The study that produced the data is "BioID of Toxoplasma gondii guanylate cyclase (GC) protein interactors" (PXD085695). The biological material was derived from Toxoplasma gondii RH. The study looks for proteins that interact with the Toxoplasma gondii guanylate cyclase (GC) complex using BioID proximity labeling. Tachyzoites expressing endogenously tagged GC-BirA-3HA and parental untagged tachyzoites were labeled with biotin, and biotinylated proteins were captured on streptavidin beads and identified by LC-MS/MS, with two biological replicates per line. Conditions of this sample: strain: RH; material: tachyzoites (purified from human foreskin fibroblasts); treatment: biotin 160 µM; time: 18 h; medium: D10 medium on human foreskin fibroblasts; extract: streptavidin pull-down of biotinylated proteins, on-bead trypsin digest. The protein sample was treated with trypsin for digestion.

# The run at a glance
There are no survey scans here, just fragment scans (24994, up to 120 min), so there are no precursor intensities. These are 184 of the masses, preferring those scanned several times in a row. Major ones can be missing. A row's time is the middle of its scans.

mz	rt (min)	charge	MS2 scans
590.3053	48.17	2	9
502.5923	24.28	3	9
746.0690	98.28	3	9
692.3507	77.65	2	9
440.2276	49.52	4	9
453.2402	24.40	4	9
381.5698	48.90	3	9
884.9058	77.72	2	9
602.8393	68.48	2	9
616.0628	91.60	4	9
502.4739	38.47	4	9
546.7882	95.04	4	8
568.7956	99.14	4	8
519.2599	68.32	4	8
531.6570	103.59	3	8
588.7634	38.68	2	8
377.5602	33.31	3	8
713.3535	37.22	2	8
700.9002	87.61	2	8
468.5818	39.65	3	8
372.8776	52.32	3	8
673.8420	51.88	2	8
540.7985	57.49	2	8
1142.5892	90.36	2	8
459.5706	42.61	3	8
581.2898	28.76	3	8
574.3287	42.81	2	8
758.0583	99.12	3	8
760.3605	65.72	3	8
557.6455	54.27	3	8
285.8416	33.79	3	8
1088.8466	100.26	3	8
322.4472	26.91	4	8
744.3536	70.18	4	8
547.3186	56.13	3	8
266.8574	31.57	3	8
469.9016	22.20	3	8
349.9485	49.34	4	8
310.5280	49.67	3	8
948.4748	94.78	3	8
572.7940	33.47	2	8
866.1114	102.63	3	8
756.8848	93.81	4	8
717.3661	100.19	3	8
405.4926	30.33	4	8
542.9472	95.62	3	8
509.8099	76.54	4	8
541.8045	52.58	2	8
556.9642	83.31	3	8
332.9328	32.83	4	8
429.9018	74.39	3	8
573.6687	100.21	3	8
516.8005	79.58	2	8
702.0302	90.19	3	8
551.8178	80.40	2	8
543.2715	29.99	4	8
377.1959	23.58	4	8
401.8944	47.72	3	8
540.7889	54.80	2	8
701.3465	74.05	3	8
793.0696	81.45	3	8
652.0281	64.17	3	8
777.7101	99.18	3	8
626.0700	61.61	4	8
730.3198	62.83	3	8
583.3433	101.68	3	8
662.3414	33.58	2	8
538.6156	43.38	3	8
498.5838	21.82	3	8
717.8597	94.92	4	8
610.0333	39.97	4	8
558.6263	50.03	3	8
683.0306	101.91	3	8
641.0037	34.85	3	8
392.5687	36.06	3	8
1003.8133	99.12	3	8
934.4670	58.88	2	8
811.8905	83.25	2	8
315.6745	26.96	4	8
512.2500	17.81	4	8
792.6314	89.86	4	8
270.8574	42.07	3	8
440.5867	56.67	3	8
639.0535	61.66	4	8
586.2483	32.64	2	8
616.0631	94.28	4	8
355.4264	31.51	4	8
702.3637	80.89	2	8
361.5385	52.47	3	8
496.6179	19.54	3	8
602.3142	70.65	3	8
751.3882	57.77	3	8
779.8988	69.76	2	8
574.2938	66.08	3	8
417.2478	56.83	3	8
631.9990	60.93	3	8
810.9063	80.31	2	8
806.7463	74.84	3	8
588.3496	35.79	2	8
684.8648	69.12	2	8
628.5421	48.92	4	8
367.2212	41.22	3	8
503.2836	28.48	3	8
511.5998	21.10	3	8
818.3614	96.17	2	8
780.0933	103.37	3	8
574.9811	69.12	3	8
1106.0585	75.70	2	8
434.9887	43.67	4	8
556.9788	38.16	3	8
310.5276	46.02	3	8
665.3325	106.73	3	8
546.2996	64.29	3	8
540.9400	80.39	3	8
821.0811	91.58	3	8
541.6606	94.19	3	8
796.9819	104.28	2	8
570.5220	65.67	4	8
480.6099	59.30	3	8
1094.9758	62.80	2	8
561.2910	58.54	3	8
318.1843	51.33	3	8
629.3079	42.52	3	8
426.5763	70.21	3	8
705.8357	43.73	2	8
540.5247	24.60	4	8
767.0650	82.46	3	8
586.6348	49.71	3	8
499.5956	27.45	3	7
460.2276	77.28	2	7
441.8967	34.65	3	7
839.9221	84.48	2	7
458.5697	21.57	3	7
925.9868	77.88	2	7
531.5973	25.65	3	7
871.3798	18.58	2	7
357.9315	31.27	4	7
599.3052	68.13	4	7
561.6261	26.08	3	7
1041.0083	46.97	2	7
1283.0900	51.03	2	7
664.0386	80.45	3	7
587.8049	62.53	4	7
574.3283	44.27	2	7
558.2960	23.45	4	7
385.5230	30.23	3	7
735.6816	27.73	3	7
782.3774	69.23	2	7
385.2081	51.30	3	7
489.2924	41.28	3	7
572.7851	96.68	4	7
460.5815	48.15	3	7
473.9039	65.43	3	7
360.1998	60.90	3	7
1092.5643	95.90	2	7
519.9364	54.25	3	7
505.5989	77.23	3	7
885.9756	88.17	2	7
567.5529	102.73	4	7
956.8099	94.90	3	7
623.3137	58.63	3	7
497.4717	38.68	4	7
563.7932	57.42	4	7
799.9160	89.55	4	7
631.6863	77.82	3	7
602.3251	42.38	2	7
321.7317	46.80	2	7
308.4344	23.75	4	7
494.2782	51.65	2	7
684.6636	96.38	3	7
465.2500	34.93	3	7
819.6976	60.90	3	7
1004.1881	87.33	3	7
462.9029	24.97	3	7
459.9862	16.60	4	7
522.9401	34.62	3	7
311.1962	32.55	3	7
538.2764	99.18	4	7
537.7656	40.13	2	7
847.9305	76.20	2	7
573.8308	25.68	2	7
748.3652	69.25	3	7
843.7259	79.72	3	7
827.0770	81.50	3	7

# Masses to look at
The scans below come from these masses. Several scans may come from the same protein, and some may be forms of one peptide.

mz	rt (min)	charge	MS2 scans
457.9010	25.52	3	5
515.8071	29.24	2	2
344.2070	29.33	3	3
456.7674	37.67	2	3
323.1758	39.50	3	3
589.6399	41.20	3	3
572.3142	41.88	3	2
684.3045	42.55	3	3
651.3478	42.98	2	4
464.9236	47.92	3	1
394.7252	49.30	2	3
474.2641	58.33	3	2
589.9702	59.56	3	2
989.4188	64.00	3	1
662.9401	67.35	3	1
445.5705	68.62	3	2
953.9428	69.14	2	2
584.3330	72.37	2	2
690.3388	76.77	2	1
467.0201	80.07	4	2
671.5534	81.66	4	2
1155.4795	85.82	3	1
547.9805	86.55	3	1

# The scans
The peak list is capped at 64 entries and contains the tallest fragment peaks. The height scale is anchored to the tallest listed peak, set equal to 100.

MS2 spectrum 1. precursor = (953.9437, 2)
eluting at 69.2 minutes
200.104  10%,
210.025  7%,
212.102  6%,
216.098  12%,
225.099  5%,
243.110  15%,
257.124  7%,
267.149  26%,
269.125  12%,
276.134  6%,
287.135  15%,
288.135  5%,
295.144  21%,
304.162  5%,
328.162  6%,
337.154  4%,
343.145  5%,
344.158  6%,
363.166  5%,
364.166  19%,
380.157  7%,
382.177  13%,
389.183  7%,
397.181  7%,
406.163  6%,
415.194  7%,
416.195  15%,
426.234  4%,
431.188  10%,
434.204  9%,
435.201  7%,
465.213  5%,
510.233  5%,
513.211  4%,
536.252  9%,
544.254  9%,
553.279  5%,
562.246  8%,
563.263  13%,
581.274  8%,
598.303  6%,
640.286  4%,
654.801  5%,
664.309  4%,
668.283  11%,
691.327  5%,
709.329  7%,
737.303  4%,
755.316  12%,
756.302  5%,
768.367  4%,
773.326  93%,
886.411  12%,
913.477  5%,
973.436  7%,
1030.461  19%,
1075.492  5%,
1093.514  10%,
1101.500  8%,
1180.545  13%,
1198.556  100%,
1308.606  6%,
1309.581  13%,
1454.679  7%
Peak identities: 200.104 int. AQ; 212.102 int. PN; 216.098 int. SAG; 225.099 y2-H2O; 243.110 y2; 257.124 int. GAQ; 267.149 a2; 287.135 int. SAGA; 295.144 b2; 328.162 int. AGAQ; 343.145 int. PNM; 344.158 y3; 363.166 int. FSAG; 364.166 b3-H2O; 382.177 b3; 426.234 int. PAGSL; 431.188 y4; 435.201 b4-H2O; 510.233 b5; 553.279 a6; 563.263 b6-H2O; 581.274 b6; 654.801 y13-H2O++; 668.283 int. PNMSTH; 691.327 b7-H2O; 709.329 b7; 755.316 y7-H2O; 756.302 y7-NH3; 773.326 y7; 886.411 y8; 973.436 y9; 1030.461 y10; 1101.500 y11; 1180.545 y12-H2O; 1198.556 y12; 1308.606 y13-H2O; 1309.581 y13-NH3; 1454.679 y15
Interpretation: FFSAGAQPAGSLPNMSTHS, probability 0.99

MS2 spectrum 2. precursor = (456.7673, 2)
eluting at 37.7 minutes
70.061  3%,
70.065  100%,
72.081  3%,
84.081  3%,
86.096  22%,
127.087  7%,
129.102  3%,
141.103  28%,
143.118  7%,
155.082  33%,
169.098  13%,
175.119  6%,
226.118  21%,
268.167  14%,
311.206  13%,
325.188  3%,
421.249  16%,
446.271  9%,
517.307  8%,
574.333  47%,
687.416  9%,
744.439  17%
Peak identities: 70.065 immonium P; 86.096 immonium L/I; 127.087 int. PG-CO; 141.103 a2; 155.082 int. PG; 169.098 b2; 175.119 y1; 226.118 b3; 268.167 int. PGL; 325.188 int. PGLG; 421.249 y9++; 446.271 y4; 517.307 y5; 574.333 y6; 687.416 y7; 744.439 y8
Interpretation: APGLGATLGR, probability 0.99

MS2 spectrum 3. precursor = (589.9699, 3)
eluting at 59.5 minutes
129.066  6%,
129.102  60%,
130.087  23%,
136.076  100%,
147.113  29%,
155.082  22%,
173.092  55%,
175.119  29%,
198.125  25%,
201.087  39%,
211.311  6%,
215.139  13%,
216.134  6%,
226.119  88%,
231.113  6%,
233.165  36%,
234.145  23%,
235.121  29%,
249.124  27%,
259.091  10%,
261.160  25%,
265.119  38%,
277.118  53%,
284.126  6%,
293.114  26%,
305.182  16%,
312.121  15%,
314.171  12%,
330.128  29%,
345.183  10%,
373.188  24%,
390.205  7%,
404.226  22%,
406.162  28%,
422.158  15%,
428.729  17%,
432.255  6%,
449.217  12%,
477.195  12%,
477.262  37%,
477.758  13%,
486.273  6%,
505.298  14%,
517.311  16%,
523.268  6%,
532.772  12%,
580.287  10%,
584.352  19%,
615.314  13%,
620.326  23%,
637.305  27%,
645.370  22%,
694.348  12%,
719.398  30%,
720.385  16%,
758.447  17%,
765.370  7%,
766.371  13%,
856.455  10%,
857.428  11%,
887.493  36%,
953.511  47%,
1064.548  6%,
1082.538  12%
Peak identities: 129.102 y1-H2O; 130.087 y1-NH3; 147.113 y1; 173.092 a2; 201.087 b2; 216.134 y2-H2O; 234.145 y2; 305.182 y3; 373.188 int. PQF; 390.205 int. FIE; 428.729 y8++; 449.217 int. PHVD; 477.262 y9++; 486.273 int. PQFI; 505.298 y5; 532.772 y10-H2O++; 615.314 int. PQFIE; 620.326 y6; 719.398 y7; 856.455 y8; 953.511 y9; 1064.548 y10-H2O; 1082.538 y10
Interpretation: AEPQFIEPHVDSIASK, probability 0.99

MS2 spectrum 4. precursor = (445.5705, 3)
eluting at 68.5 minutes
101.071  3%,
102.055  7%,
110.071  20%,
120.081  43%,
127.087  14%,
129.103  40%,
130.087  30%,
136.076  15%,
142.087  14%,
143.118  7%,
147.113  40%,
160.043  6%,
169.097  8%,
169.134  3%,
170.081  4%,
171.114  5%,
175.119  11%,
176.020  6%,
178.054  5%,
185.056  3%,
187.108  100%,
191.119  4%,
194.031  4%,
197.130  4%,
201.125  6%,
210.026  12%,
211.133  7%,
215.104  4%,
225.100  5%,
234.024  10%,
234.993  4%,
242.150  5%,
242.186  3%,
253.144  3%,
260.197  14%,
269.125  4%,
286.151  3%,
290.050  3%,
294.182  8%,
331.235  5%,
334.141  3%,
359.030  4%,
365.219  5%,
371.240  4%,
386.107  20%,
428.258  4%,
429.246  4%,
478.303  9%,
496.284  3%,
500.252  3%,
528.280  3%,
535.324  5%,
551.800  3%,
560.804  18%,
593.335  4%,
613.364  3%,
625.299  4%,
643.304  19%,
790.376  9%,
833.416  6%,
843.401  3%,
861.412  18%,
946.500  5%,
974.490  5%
Peak identities: 102.055 immonium E; 120.081 immonium F; 129.103 y1-H2O; 130.087 y1-NH3; 147.113 y1; 187.108 a2; 215.104 b2; 242.186 y2-H2O; 260.197 y2; 286.151 int. ER; 331.235 y3; 334.141 int. DFA; 478.303 y4; 496.284 y8++; 500.252 b4; 528.280 int. ERLE; 551.800 y9-H2O++; 560.804 y9++; 593.335 y5
Interpretation: DVERLEDFALK, probability 0.99

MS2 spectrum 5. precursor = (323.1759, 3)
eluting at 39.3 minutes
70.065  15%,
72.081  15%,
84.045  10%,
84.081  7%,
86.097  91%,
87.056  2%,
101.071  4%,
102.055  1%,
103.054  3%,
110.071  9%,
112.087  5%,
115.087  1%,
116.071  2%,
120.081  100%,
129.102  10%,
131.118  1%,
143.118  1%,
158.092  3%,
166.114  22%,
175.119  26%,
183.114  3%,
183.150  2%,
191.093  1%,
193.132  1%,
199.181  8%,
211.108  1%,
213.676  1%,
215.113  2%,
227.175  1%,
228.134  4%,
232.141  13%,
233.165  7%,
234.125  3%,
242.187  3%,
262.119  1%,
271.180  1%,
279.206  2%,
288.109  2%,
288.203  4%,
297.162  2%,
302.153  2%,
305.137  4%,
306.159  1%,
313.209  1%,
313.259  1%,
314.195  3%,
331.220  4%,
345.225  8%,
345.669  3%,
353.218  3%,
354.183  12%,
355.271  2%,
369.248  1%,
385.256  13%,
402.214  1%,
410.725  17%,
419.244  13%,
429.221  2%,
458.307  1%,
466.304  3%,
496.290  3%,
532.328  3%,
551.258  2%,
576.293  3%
Peak identities: 86.097 immonium L/I; 87.056 immonium N; 112.087 immonium R-NH3; 120.081 immonium F; 158.092 y1-NH3; 166.114 y2++; 175.119 y1; 215.113 y3-NH3++; 228.134 int. LN; 233.165 a2; 234.125 int. NF-CO; 262.119 int. NF; 297.162 y4++; 313.209 y2-H2O; 314.195 y2-NH3; 331.220 y2; 345.669 y5-NH3++; 354.183 y5++; 402.214 y6-NH3++; 410.725 y6++; 429.221 y3-NH3; 576.293 y4-NH3
Interpretation: FLNFDRR, probability 0.99

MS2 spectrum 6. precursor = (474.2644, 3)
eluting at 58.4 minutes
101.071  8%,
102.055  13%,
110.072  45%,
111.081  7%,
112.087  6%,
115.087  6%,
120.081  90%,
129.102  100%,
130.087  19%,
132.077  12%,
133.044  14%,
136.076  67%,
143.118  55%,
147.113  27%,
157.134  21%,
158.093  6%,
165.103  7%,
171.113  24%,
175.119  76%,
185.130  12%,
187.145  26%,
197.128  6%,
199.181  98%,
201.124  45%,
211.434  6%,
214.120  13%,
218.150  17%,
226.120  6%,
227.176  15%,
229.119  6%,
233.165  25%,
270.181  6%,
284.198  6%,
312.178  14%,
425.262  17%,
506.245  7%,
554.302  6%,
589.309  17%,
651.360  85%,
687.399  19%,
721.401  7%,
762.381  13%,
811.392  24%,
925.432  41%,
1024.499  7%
Peak identities: 102.055 immonium E; 110.072 immonium H; 112.087 immonium R-NH3; 133.044 immonium C(cam); 158.093 y1-NH3; 175.119 y1; 199.181 a2; 227.176 b2; 270.181 int. GIV; 284.198 b3; 312.178 y2; 425.262 y3; 554.302 y4; 651.360 y5; 811.392 y6; 925.432 y7; 1024.499 y8
Interpretation: LIGIVNC(cam)PELHR, probability 0.99

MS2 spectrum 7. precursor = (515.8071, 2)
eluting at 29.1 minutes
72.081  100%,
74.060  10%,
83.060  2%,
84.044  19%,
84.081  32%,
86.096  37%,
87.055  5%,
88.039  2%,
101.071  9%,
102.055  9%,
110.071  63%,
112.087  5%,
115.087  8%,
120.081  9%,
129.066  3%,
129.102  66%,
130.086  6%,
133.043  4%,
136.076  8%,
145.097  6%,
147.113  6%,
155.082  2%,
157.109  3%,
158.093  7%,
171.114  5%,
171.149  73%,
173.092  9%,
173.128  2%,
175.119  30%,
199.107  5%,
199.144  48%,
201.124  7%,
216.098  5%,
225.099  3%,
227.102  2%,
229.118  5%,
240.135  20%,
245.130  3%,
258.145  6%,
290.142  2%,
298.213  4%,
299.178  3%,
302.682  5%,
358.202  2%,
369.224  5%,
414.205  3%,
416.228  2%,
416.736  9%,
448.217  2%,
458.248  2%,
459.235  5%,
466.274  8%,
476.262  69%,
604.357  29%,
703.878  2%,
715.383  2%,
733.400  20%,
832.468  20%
Peak identities: 72.081 immonium V; 84.044 immonium E-H2O; 84.081 immonium K-NH3; 102.055 immonium E; 112.087 immonium R-NH3; 120.081 immonium F; 157.109 y1-H2O; 158.093 y1-NH3; 171.149 a2; 175.119 y1; 199.144 b2; 201.124 int. VE-CO; 229.118 int. VE; 240.135 int. EK-H2O; 245.130 int. PF; 258.145 int. EK; 298.213 b3; 302.682 y5++; 358.202 y6-H2O++; 416.736 y7++; 458.248 y4-H2O; 459.235 y4-NH3; 466.274 y8++; 476.262 y4; 604.357 y5; 715.383 y6-H2O; 733.400 y6; 832.468 y7
Interpretation: VVVEKPFGR, probability 0.99

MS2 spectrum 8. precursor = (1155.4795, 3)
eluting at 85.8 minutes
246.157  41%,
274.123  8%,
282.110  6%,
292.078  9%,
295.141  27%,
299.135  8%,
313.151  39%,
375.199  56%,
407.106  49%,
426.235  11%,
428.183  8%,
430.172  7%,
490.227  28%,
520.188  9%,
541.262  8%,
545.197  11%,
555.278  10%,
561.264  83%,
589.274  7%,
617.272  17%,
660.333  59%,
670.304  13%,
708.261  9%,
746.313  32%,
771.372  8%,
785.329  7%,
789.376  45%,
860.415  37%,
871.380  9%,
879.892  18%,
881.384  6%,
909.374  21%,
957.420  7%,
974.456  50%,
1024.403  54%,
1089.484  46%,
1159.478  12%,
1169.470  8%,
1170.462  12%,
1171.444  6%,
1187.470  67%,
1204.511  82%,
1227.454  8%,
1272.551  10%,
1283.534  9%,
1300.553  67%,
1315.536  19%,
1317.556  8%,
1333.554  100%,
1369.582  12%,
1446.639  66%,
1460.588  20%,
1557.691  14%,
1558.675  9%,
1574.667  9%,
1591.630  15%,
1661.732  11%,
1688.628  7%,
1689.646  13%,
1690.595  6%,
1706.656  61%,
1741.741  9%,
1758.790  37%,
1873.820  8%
Peak identities: 246.157 y2; 274.123 int. LC(cam); 292.078 int. C(cam)M; 295.141 int. PSQ-H2O; 299.135 b3-H2O; 313.151 int. PSQ; 375.199 y3; 407.106 int. C(cam)MD; 426.235 int. PSQL; 430.172 int. YHE; 490.227 y4; 520.188 int. LC(cam)MD; 545.197 int. HEYD; 555.278 int. PSQLE; 561.264 y5; 589.274 a5; 617.272 b5; 660.333 y6; 670.304 int. PSQLED; 746.313 b6; 771.372 y7-H2O; 789.376 y7; 860.415 y8; 871.380 y16-NH3++; 879.892 y16++; 881.384 a7; 909.374 b7; 974.456 y9; 1024.403 b8; 1089.484 y10; 1159.478 a9; 1187.470 b9; 1204.511 y11; 1272.551 a10; 1283.534 b10-NH3; 1300.553 b10; 1315.536 y12-H2O; 1333.554 y12; 1446.639 y13; 1460.588 b11; 1591.630 b12; 1661.732 y15; 1688.628 b13-H2O; 1706.656 b13; 1741.741 y16-NH3; 1758.790 y16; 1873.820 y17
Interpretation: NTTYHEYDYLC(cam)MDPSQLEDDNAEVADEAR, probability 0.99

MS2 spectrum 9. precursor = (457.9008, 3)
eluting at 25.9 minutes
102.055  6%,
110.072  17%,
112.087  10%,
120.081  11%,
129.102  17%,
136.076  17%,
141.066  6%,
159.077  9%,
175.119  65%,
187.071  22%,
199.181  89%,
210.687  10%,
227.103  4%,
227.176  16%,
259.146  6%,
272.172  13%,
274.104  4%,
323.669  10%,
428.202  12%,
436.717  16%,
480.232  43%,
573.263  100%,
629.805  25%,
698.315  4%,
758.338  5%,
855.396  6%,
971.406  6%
Peak identities: 102.055 immonium E; 112.087 immonium R-NH3; 159.077 int. GE-CO; 175.119 y1; 187.071 int. GE; 199.181 a2; 227.103 int. PE; 227.176 b2; 259.146 y4++; 274.104 int. GES; 323.669 y5++; 428.202 y7-NH3++; 436.717 y7++; 480.232 y8++; 573.263 y10++; 629.805 y11++; 698.315 int. PEEARD; 758.338 y6-NH3
Interpretation: LLGESPEEARDR, probability 0.99

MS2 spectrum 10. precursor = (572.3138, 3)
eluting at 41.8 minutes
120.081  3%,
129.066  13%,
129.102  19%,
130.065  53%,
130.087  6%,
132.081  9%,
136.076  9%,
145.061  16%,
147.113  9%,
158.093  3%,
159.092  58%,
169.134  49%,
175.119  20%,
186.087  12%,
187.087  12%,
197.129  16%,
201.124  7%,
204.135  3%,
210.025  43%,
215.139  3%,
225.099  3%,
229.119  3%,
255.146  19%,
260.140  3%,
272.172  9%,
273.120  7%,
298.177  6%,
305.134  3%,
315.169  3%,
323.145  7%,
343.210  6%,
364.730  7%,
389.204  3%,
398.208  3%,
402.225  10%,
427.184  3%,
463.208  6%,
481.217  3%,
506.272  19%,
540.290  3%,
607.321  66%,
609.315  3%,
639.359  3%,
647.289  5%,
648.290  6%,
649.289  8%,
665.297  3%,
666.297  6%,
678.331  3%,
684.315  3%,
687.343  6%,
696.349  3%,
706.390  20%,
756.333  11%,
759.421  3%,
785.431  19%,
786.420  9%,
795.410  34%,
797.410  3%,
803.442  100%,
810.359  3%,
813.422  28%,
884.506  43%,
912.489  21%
Peak identities: 129.102 a2; 136.076 immonium Y; 158.093 y1-NH3; 169.134 int. VP-CO; 175.119 y1; 197.129 int. VP; 201.124 int. VT; 255.146 y2-NH3; 272.172 y2; 298.177 int. PVT; 343.210 y3; 398.208 b9-H2O++; 402.225 y7++; 506.272 y4; 607.321 y5; 639.359 b7; 706.390 y6; 785.431 y7-H2O; 786.420 y7-NH3; 795.410 b9-H2O; 803.442 y7; 813.422 b9; 884.506 y8-H2O; 912.489 b10
Interpretation: VGTRGPASSVPVTYAPR, probability 0.99

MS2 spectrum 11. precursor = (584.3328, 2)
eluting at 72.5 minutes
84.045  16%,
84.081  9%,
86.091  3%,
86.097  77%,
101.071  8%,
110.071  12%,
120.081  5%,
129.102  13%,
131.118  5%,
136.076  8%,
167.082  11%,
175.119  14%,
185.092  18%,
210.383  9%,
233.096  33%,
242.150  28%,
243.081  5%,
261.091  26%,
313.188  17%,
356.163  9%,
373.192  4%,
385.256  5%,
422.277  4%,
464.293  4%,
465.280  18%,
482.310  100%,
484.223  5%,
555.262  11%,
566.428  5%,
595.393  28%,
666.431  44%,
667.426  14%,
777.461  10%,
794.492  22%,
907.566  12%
Peak identities: 84.045 immonium E-H2O; 86.097 immonium L/I; 101.071 immonium Q; 175.119 y1; 233.096 a2; 242.150 int. LQ; 243.081 b2-H2O; 261.091 b2; 313.188 int. LQA; 356.163 b3-H2O; 373.192 int. MLQ; 385.256 y3; 465.280 y4-NH3; 482.310 y4; 484.223 b4-H2O; 555.262 b5-H2O; 595.393 y5; 666.431 y6; 777.461 y7-NH3; 794.492 y7; 907.566 y8
Interpretation: EMLQALPPLR, probability 0.99

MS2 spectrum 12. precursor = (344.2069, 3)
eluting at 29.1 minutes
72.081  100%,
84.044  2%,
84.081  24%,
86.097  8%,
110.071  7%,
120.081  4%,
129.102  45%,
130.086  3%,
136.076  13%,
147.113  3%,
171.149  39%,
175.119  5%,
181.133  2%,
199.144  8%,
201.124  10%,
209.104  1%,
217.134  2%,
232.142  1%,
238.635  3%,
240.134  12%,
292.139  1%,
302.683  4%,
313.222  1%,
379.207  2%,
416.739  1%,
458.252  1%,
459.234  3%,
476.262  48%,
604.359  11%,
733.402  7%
Same neutral mass as scan 7, in a different charge state and at about the same time. Shared peaks include scan 7's b2, y1, y4, y5, y5++, y6 and y7++.
Peak identities: 72.081 immonium V; 84.044 immonium E-H2O; 84.081 immonium K-NH3; 120.081 immonium F; 171.149 a2; 175.119 y1; 181.133 b2-H2O; 199.144 b2; 232.142 y2; 238.635 y4++; 302.683 y5++; 379.207 y3; 416.739 y7++; 458.252 y4-H2O; 459.234 y4-NH3; 476.262 y4; 604.359 y5; 733.402 y6
Interpretation: VVVEKPFGR, probability 0.99

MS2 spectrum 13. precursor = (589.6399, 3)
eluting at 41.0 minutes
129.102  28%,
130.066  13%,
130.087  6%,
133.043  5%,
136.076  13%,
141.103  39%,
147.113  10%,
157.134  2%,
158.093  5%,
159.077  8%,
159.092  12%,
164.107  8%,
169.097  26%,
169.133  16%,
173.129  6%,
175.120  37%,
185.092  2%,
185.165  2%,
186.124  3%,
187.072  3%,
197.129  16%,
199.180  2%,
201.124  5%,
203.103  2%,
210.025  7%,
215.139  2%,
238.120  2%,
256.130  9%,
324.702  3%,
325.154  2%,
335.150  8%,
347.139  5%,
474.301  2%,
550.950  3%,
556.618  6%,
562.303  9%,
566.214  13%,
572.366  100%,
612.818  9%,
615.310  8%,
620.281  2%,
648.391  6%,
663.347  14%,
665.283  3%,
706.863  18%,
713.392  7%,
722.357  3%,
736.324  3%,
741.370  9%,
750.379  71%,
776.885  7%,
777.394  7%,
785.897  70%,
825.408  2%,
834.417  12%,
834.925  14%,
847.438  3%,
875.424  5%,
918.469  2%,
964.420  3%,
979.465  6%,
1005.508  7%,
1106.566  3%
Peak identities: 141.103 int. PA-CO; 158.093 y1-NH3; 159.077 int. AS; 169.097 int. PA; 169.133 a2; 175.120 y1; 185.092 int. TT-H2O; 187.072 int. EG; 197.129 b2; 203.103 int. TT; 238.120 int. PAS-H2O; 256.130 int. PAS; 324.702 y5++; 556.618 y16+++; 562.303 y10++; 612.818 y11++; 648.391 y5; 663.347 y12++; 706.863 y13++; 741.370 y14-H2O++; 750.379 y14++; 785.897 y15++; 834.417 y16++; 834.925 y16++ 13C; 847.438 y7-NH3; 1005.508 y9-NH3; 1106.566 y10-NH3
Interpretation: VPASSTTTSASEGIFRR, probability 0.99

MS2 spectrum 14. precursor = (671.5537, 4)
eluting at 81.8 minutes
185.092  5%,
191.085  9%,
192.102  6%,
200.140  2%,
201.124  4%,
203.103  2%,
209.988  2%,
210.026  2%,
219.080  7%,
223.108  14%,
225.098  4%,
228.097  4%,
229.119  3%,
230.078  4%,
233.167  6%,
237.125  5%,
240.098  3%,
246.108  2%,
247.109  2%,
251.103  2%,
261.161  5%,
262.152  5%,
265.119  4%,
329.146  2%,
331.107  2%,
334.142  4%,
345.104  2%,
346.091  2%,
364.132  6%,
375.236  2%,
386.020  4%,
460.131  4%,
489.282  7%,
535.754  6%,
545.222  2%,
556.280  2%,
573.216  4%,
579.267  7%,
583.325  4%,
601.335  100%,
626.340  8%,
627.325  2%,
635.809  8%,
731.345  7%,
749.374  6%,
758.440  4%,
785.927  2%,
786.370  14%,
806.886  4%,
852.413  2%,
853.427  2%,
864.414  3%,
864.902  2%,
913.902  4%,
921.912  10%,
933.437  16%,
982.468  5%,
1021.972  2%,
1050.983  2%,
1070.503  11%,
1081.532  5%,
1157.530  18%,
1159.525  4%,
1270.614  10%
Peak identities: 191.085 a2; 219.080 b2; 228.097 int. TGS-H2O; 246.108 int. TGS; 262.152 y2; 345.104 int. DDN; 346.091 int. DDD; 364.132 b3-H2O; 375.236 y3; 460.131 int. DDDN; 489.282 y4; 535.754 y8++; 579.267 y9++; 626.340 y5; 635.809 y10++; 749.374 y12++; 786.370 y6; 806.886 y13++; 921.912 y15++; 933.437 y7; 1021.972 y17++; 1070.503 y8; 1157.530 y9; 1270.614 y10
Interpretation: MSYTTGSIDDDNILSHFC(cam)HNISR, probability 0.99

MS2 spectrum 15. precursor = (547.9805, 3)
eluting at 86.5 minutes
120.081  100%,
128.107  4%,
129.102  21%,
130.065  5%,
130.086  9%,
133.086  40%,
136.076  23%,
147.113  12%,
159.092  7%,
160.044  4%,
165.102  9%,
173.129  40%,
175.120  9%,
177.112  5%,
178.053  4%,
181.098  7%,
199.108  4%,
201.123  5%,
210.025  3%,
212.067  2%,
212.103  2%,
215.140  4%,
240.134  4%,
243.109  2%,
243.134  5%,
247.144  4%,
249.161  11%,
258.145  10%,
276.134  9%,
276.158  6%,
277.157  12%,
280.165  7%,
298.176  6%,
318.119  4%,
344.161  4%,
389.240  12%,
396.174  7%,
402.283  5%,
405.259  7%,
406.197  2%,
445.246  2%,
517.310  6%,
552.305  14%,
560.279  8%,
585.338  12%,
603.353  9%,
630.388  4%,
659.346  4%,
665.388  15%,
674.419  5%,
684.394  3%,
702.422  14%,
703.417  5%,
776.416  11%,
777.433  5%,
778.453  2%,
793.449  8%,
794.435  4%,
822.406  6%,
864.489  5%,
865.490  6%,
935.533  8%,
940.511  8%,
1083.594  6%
Peak identities: 120.081 immonium F; 129.102 y1-H2O; 130.086 y1-NH3; 136.076 immonium Y; 147.113 y1; 173.129 int. TV-CO; 181.098 int. PT-H2O; 199.108 int. PT; 201.123 int. TV; 215.140 int. LE-CO; 243.134 int. LE; 247.144 int. VF; 249.161 int. IY-CO; 258.145 y2-H2O; 276.134 int. FQ; 276.158 y2; 277.157 int. IY; 280.165 int. PTV-H2O; 298.176 int. PTV; 389.240 y3; 406.197 int. YLE; 445.246 int. PTVF; 552.305 y4; 585.338 b5-H2O; 603.353 b5; 665.388 y5; 702.422 b6; 776.416 y6-NH3; 793.449 y6; 940.511 y7
Interpretation: KIYPTVFQLYLEK, probability 0.99

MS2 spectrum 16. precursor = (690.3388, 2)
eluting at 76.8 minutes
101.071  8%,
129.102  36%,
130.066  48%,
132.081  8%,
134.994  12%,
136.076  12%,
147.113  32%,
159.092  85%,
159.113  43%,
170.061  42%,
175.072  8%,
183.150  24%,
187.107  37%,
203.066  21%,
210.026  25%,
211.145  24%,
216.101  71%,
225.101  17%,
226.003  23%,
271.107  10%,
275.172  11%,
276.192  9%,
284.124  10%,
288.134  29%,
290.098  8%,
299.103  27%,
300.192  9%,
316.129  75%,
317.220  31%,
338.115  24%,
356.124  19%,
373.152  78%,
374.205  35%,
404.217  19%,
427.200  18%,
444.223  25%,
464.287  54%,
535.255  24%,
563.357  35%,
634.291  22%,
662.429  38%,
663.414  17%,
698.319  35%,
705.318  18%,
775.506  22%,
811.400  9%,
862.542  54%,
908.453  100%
Peak identities: 129.102 y1-H2O; 136.076 immonium Y; 147.113 y1; 159.092 immonium W; 187.107 y2-NH3; 275.172 y3; 288.134 a2; 316.129 b2; 373.152 b3; 374.205 int. PIY; 404.217 y4; 535.255 y5; 634.291 int. PIYME; 698.319 y6; 811.400 y7; 908.453 y8
Interpretation: WEGVPIYMEAGK, probability 0.99
Apparently also in the isolation window: VSDSQSIVVFGLK (2+, m/z 689.88): 317.220 y3; 464.287 y4; 563.357 y5; 662.429 y6; 775.506 y7; 862.542 y8

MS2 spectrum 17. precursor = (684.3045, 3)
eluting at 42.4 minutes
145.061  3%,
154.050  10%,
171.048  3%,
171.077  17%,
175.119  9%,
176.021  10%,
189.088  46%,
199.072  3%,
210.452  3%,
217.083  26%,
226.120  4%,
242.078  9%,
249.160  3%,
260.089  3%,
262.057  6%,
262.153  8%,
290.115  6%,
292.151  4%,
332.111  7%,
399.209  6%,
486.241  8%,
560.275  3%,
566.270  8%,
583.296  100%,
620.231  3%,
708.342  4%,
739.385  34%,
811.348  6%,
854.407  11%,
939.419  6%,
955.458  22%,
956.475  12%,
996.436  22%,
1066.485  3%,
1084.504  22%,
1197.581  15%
Peak identities: 145.061 int. GS; 175.119 y1; 189.088 a2; 199.072 b2-H2O; 217.083 b2; 242.078 int. DGS-H2O; 260.089 int. DGS; 262.153 y2; 292.151 y5++; 332.111 b3; 399.209 y3; 486.241 y4; 566.270 y5-NH3; 583.296 y5; 739.385 y7; 854.407 y8; 955.458 y9; 1066.485 y10-H2O; 1084.504 y10; 1197.581 y11
Interpretation: SEDGSAGSYLETDGVPSHSR, probability 0.99

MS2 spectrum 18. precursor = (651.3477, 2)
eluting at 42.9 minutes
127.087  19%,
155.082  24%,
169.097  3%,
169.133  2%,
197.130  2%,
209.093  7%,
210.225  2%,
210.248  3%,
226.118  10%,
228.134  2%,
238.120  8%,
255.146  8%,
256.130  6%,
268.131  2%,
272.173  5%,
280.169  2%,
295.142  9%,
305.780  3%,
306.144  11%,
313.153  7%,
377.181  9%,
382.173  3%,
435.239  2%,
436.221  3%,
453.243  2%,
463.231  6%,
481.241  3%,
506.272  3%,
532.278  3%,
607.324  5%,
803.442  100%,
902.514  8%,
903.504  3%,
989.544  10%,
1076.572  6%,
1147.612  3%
Relative to scan 10, the neutral mass is about 413.24 Da lighter. Shared peaks include that scan's y2, y4, y5 and y7. Shifted by that mass: that scan's b7 to 226.118 (b3 here).
Peak identities: 127.087 a2; 155.082 b2; 169.097 int. PA; 169.133 int. VP-CO; 197.130 int. VP; 226.118 b3; 238.120 int. PAS-H2O; 255.146 y2-NH3; 256.130 int. PAS; 272.173 y2; 295.142 b4-H2O; 313.153 b4; 382.173 b5-H2O; 481.241 b6-H2O; 506.272 y4; 532.278 int. PVTYA; 607.324 y5; 803.442 y7; 902.514 y8; 989.544 y9; 1076.572 y10; 1147.612 y11
Interpretation: GPASSVPVTYAPR, probability 0.99

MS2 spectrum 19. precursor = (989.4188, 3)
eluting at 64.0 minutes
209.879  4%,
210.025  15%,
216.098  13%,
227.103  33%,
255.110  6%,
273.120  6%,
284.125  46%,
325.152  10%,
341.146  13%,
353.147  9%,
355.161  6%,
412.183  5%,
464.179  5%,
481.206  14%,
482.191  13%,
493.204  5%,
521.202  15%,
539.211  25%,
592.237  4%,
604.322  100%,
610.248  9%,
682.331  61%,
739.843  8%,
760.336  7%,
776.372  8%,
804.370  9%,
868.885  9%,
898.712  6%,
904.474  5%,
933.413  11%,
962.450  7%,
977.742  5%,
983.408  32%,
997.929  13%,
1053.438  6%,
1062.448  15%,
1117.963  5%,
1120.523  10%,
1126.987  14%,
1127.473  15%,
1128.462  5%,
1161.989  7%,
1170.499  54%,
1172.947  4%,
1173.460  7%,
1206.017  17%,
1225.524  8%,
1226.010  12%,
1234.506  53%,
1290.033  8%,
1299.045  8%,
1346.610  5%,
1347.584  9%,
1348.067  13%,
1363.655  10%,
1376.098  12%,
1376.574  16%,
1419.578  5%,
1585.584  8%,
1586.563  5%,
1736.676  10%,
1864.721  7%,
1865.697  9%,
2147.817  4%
Peak identities: 216.098 b2; 227.103 int. PE; 255.110 b3-H2O; 273.120 b3; 284.125 int. GPE; 341.146 int. GPEG; 353.147 b4-NH3; 355.161 int. PEGA; 481.206 b5-H2O; 482.191 b5-NH3; 539.211 b6-NH3; 604.322 y5; 610.248 b7-NH3; 682.331 y12++; 739.843 y13++; 776.372 y7; 804.370 y14++; 868.885 y15++; 898.712 y24+++; 933.413 y16++; 962.450 y8; 983.408 precursor-H2O+++; 997.929 y17++; 1053.438 y18-H2O++; 1062.448 y18++; 1117.963 y19-H2O++; 1120.523 y10; 1126.987 y19++; 1161.989 y20-NH3++; 1170.499 y20++; 1172.947 b22-H2O++; 1173.460 b22-NH3++; 1206.017 y21++; 1225.524 y22-H2O++; 1226.010 y22-NH3++; 1234.506 y22++; 1290.033 y23-H2O++; 1299.045 y23++; 1346.610 y12-NH3; 1347.584 y24++; 1363.655 y12; 1376.098 y25++; 1419.578 y26++; 1585.584 b15-H2O; 1586.563 b15-NH3
Interpretation: QSGPEGASEEEEEEDSRGTWGDGWSVR, probability 0.99

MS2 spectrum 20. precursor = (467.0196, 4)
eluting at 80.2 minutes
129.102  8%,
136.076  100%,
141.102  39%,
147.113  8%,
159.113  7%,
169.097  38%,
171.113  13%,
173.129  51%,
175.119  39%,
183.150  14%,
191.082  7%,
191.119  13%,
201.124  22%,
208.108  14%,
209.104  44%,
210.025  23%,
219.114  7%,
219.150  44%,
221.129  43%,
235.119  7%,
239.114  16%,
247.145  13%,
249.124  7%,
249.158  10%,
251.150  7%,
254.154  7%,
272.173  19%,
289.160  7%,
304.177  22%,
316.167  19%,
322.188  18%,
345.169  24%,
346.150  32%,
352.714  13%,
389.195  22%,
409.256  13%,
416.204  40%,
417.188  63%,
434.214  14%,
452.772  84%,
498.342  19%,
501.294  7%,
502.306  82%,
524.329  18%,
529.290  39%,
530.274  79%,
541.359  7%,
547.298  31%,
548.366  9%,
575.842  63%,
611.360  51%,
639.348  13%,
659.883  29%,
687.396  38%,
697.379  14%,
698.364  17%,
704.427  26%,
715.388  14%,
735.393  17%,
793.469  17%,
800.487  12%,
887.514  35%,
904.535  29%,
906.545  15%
Peak identities: 136.076 immonium Y; 141.102 int. PA-CO; 169.097 int. PA; 173.129 int. SL-CO; 175.119 y1; 191.119 int. AF-CO; 201.124 int. SL; 208.108 b2-H2O; 209.104 int. HA; 219.114 int. AF; 219.150 int. FV-CO; 235.119 int. PH; 247.145 int. FV; 272.173 y2; 316.167 int. PAF; 322.188 int. HAL; 345.169 b3-H2O; 346.150 b3-NH3; 352.714 y5++; 409.256 y6++; 416.204 b4-H2O; 417.188 b4-NH3; 434.214 b4; 452.772 y7++; 502.306 y8++; 524.329 y4-NH3; 529.290 b5-H2O; 530.274 b5-NH3; 541.359 y4; 547.298 b5; 575.842 y9++; 611.360 y10++; 659.883 y11++; 687.396 y5-NH3; 697.379 b7-H2O; 698.364 b7-NH3; 704.427 y5; 715.388 b7; 800.487 y6-NH3; 887.514 y7-NH3; 904.535 y7
Interpretation: QPHALPAFVSLYIRPR, probability 0.99

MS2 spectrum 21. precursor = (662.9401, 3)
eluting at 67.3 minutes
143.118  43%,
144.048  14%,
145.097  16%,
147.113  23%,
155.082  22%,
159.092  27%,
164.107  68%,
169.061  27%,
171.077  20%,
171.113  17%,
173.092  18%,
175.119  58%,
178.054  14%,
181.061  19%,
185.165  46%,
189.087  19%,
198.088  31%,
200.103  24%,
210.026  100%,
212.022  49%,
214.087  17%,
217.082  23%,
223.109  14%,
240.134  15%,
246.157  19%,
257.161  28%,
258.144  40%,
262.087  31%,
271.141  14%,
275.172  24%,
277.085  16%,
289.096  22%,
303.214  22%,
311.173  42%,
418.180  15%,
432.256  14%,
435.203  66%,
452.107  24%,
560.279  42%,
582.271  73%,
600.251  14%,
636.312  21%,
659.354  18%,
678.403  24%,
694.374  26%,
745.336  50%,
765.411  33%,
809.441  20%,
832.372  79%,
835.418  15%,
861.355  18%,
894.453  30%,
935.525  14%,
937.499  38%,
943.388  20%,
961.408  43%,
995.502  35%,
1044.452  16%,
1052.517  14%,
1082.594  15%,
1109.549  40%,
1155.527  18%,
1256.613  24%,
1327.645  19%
Peak identities: 147.113 y1; 169.061 b2-H2O; 257.161 y2-H2O; 258.144 y2-NH3; 275.172 y2; 418.180 y3-NH3; 435.203 y3; 582.271 y4; 600.251 b6-H2O; 745.336 y5; 832.372 y6; 861.355 b8-H2O; 961.408 y7; 1044.452 y8-CH4SO
Interpretation: EGGLNM(ox)NFM(ox)ESYFC(cam)QK, probability 0.90

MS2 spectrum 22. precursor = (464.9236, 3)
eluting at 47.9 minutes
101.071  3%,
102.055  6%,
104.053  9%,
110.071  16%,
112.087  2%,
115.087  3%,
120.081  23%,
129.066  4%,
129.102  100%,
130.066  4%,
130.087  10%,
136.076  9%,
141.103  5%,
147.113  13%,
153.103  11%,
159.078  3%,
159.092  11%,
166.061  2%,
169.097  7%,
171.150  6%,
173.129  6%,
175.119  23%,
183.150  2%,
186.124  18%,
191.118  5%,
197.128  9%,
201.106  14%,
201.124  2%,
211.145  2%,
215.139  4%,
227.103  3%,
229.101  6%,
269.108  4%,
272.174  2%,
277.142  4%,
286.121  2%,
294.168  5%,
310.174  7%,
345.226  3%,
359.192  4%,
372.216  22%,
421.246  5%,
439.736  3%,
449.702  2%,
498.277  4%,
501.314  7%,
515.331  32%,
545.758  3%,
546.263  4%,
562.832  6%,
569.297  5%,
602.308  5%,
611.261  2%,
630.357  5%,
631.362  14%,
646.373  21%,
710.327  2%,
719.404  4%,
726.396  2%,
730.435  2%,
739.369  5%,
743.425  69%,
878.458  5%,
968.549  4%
Peak identities: 101.071 immonium Q; 102.055 immonium E; 104.053 immonium M; 110.071 immonium H; 112.087 immonium R-NH3; 175.119 y1; 269.108 b2; 421.246 y10+++; 501.314 y4; 562.832 y9++; 630.357 y5; 631.362 y10++; 968.549 y8
Interpretation: MHRPQLENVLR, probability 0.90

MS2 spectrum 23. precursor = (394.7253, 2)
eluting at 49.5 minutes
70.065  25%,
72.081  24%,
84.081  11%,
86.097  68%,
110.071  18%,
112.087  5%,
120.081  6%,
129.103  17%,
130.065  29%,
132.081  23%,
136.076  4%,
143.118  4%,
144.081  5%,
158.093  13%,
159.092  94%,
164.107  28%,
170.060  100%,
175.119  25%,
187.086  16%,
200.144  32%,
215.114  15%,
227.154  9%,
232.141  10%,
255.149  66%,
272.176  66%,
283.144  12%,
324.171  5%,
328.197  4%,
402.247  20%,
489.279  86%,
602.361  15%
Peak identities: 86.097 immonium L/I; 112.087 immonium R-NH3; 158.093 y1-NH3; 159.092 immonium W; 175.119 y1; 215.114 y2-NH3; 232.141 y2; 272.176 a2; 328.197 y3-NH3; 402.247 y4; 489.279 y5; 602.361 y6
Interpretation: WLSGLGR, probability 0.99

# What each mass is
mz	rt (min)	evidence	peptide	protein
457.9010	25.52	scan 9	LLGESPEEARDR	ROP5
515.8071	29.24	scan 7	VVVEKPFGR	Glucose-6-phosphate 1-dehydrogenase (A0A0F7USN9)
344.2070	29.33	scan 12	VVVEKPFGR	Glucose-6-phosphate 1-dehydrogenase (A0A0F7USN9)
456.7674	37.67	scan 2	APGLGATLGR	Glucose-6-phosphate 1-dehydrogenase (A0A0F7USN9)
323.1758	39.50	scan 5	FLNFDRR	ROP5
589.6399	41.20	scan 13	VPASSTTTSASEGIFRR	ROP5
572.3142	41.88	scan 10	VGTRGPASSVPVTYAPR	ROP5
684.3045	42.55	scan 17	SEDGSAGSYLETDGVPSHSR	Glucose-6-phosphate 1-dehydrogenase (A0A0F7USN9)
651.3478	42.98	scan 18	GPASSVPVTYAPR	ROP5
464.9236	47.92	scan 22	MHRPQLENVLR	Glucose-6-phosphate 1-dehydrogenase (A0A0F7USN9)
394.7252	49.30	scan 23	WLSGLGR	ROP5
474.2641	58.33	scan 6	LIGIVNC(cam)PELHR	HEAT repeat-containing protein (A0A0F7V611)
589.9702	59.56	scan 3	AEPQFIEPHVDSIASK	HEAT repeat-containing protein (A0A0F7V611)
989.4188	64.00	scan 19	QSGPEGASEEEEEEDSRGTWGDGWSVR	HEAT repeat-containing protein (A0A0F7V611)
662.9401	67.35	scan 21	EGGLNM(ox)NFM(ox)ESYFC(cam)QK	-
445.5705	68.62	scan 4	DVERLEDFALK	ROP5
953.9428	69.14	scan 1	FFSAGAQPAGSLPNMSTHS	HEAT repeat-containing protein (A0A0F7V611)
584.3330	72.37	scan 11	EMLQALPPLR	Glucose-6-phosphate 1-dehydrogenase (A0A0F7USN9)
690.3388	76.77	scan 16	WEGVPIYMEAGK	Glucose-6-phosphate 1-dehydrogenase (A0A0F7USN9)
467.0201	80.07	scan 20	QPHALPAFVSLYIRPR	HEAT repeat-containing protein (A0A0F7V611)
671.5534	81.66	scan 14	MSYTTGSIDDDNILSHFC(cam)HNISR	Glucose-6-phosphate 1-dehydrogenase (A0A0F7USN9)
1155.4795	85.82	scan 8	NTTYHEYDYLC(cam)MDPSQLEDDNAEVADEAR	HEAT repeat-containing protein (A0A0F7V611)
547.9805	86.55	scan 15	KIYPTVFQLYLEK	Glucose-6-phosphate 1-dehydrogenase (A0A0F7USN9)

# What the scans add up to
- Scans 1, 3, 6, 8, 19 and 20: 6 peptides of HEAT repeat-containing protein (BN1205_037700, A0A0F7V611). These scans cover residues 107-122, 409-437, 446-472, 836-863 and 992-1010 of its 1010 residues.
- Scans 2, 7, 11, 12, 14, 15, 16, 17 and 22: 8 peptides of Glucose-6-phosphate 1-dehydrogenase (BN1205_013670, A0A0F7USN9). These scans cover residues 71-83, 107-117, 136-158, 202-210, 241-250, 346-365, 381-392 and 441-450 of its 560 residues.
- Scans 4, 5, 9, 10, 13, 18 and 23: 7 peptides of Polymorphic pseudokinase ROP5 (ROP5, F2YGR7). These scans cover residues 80-96, 147-153, 253-263, 289-300, 414-430 and 506-512 of its 549 residues.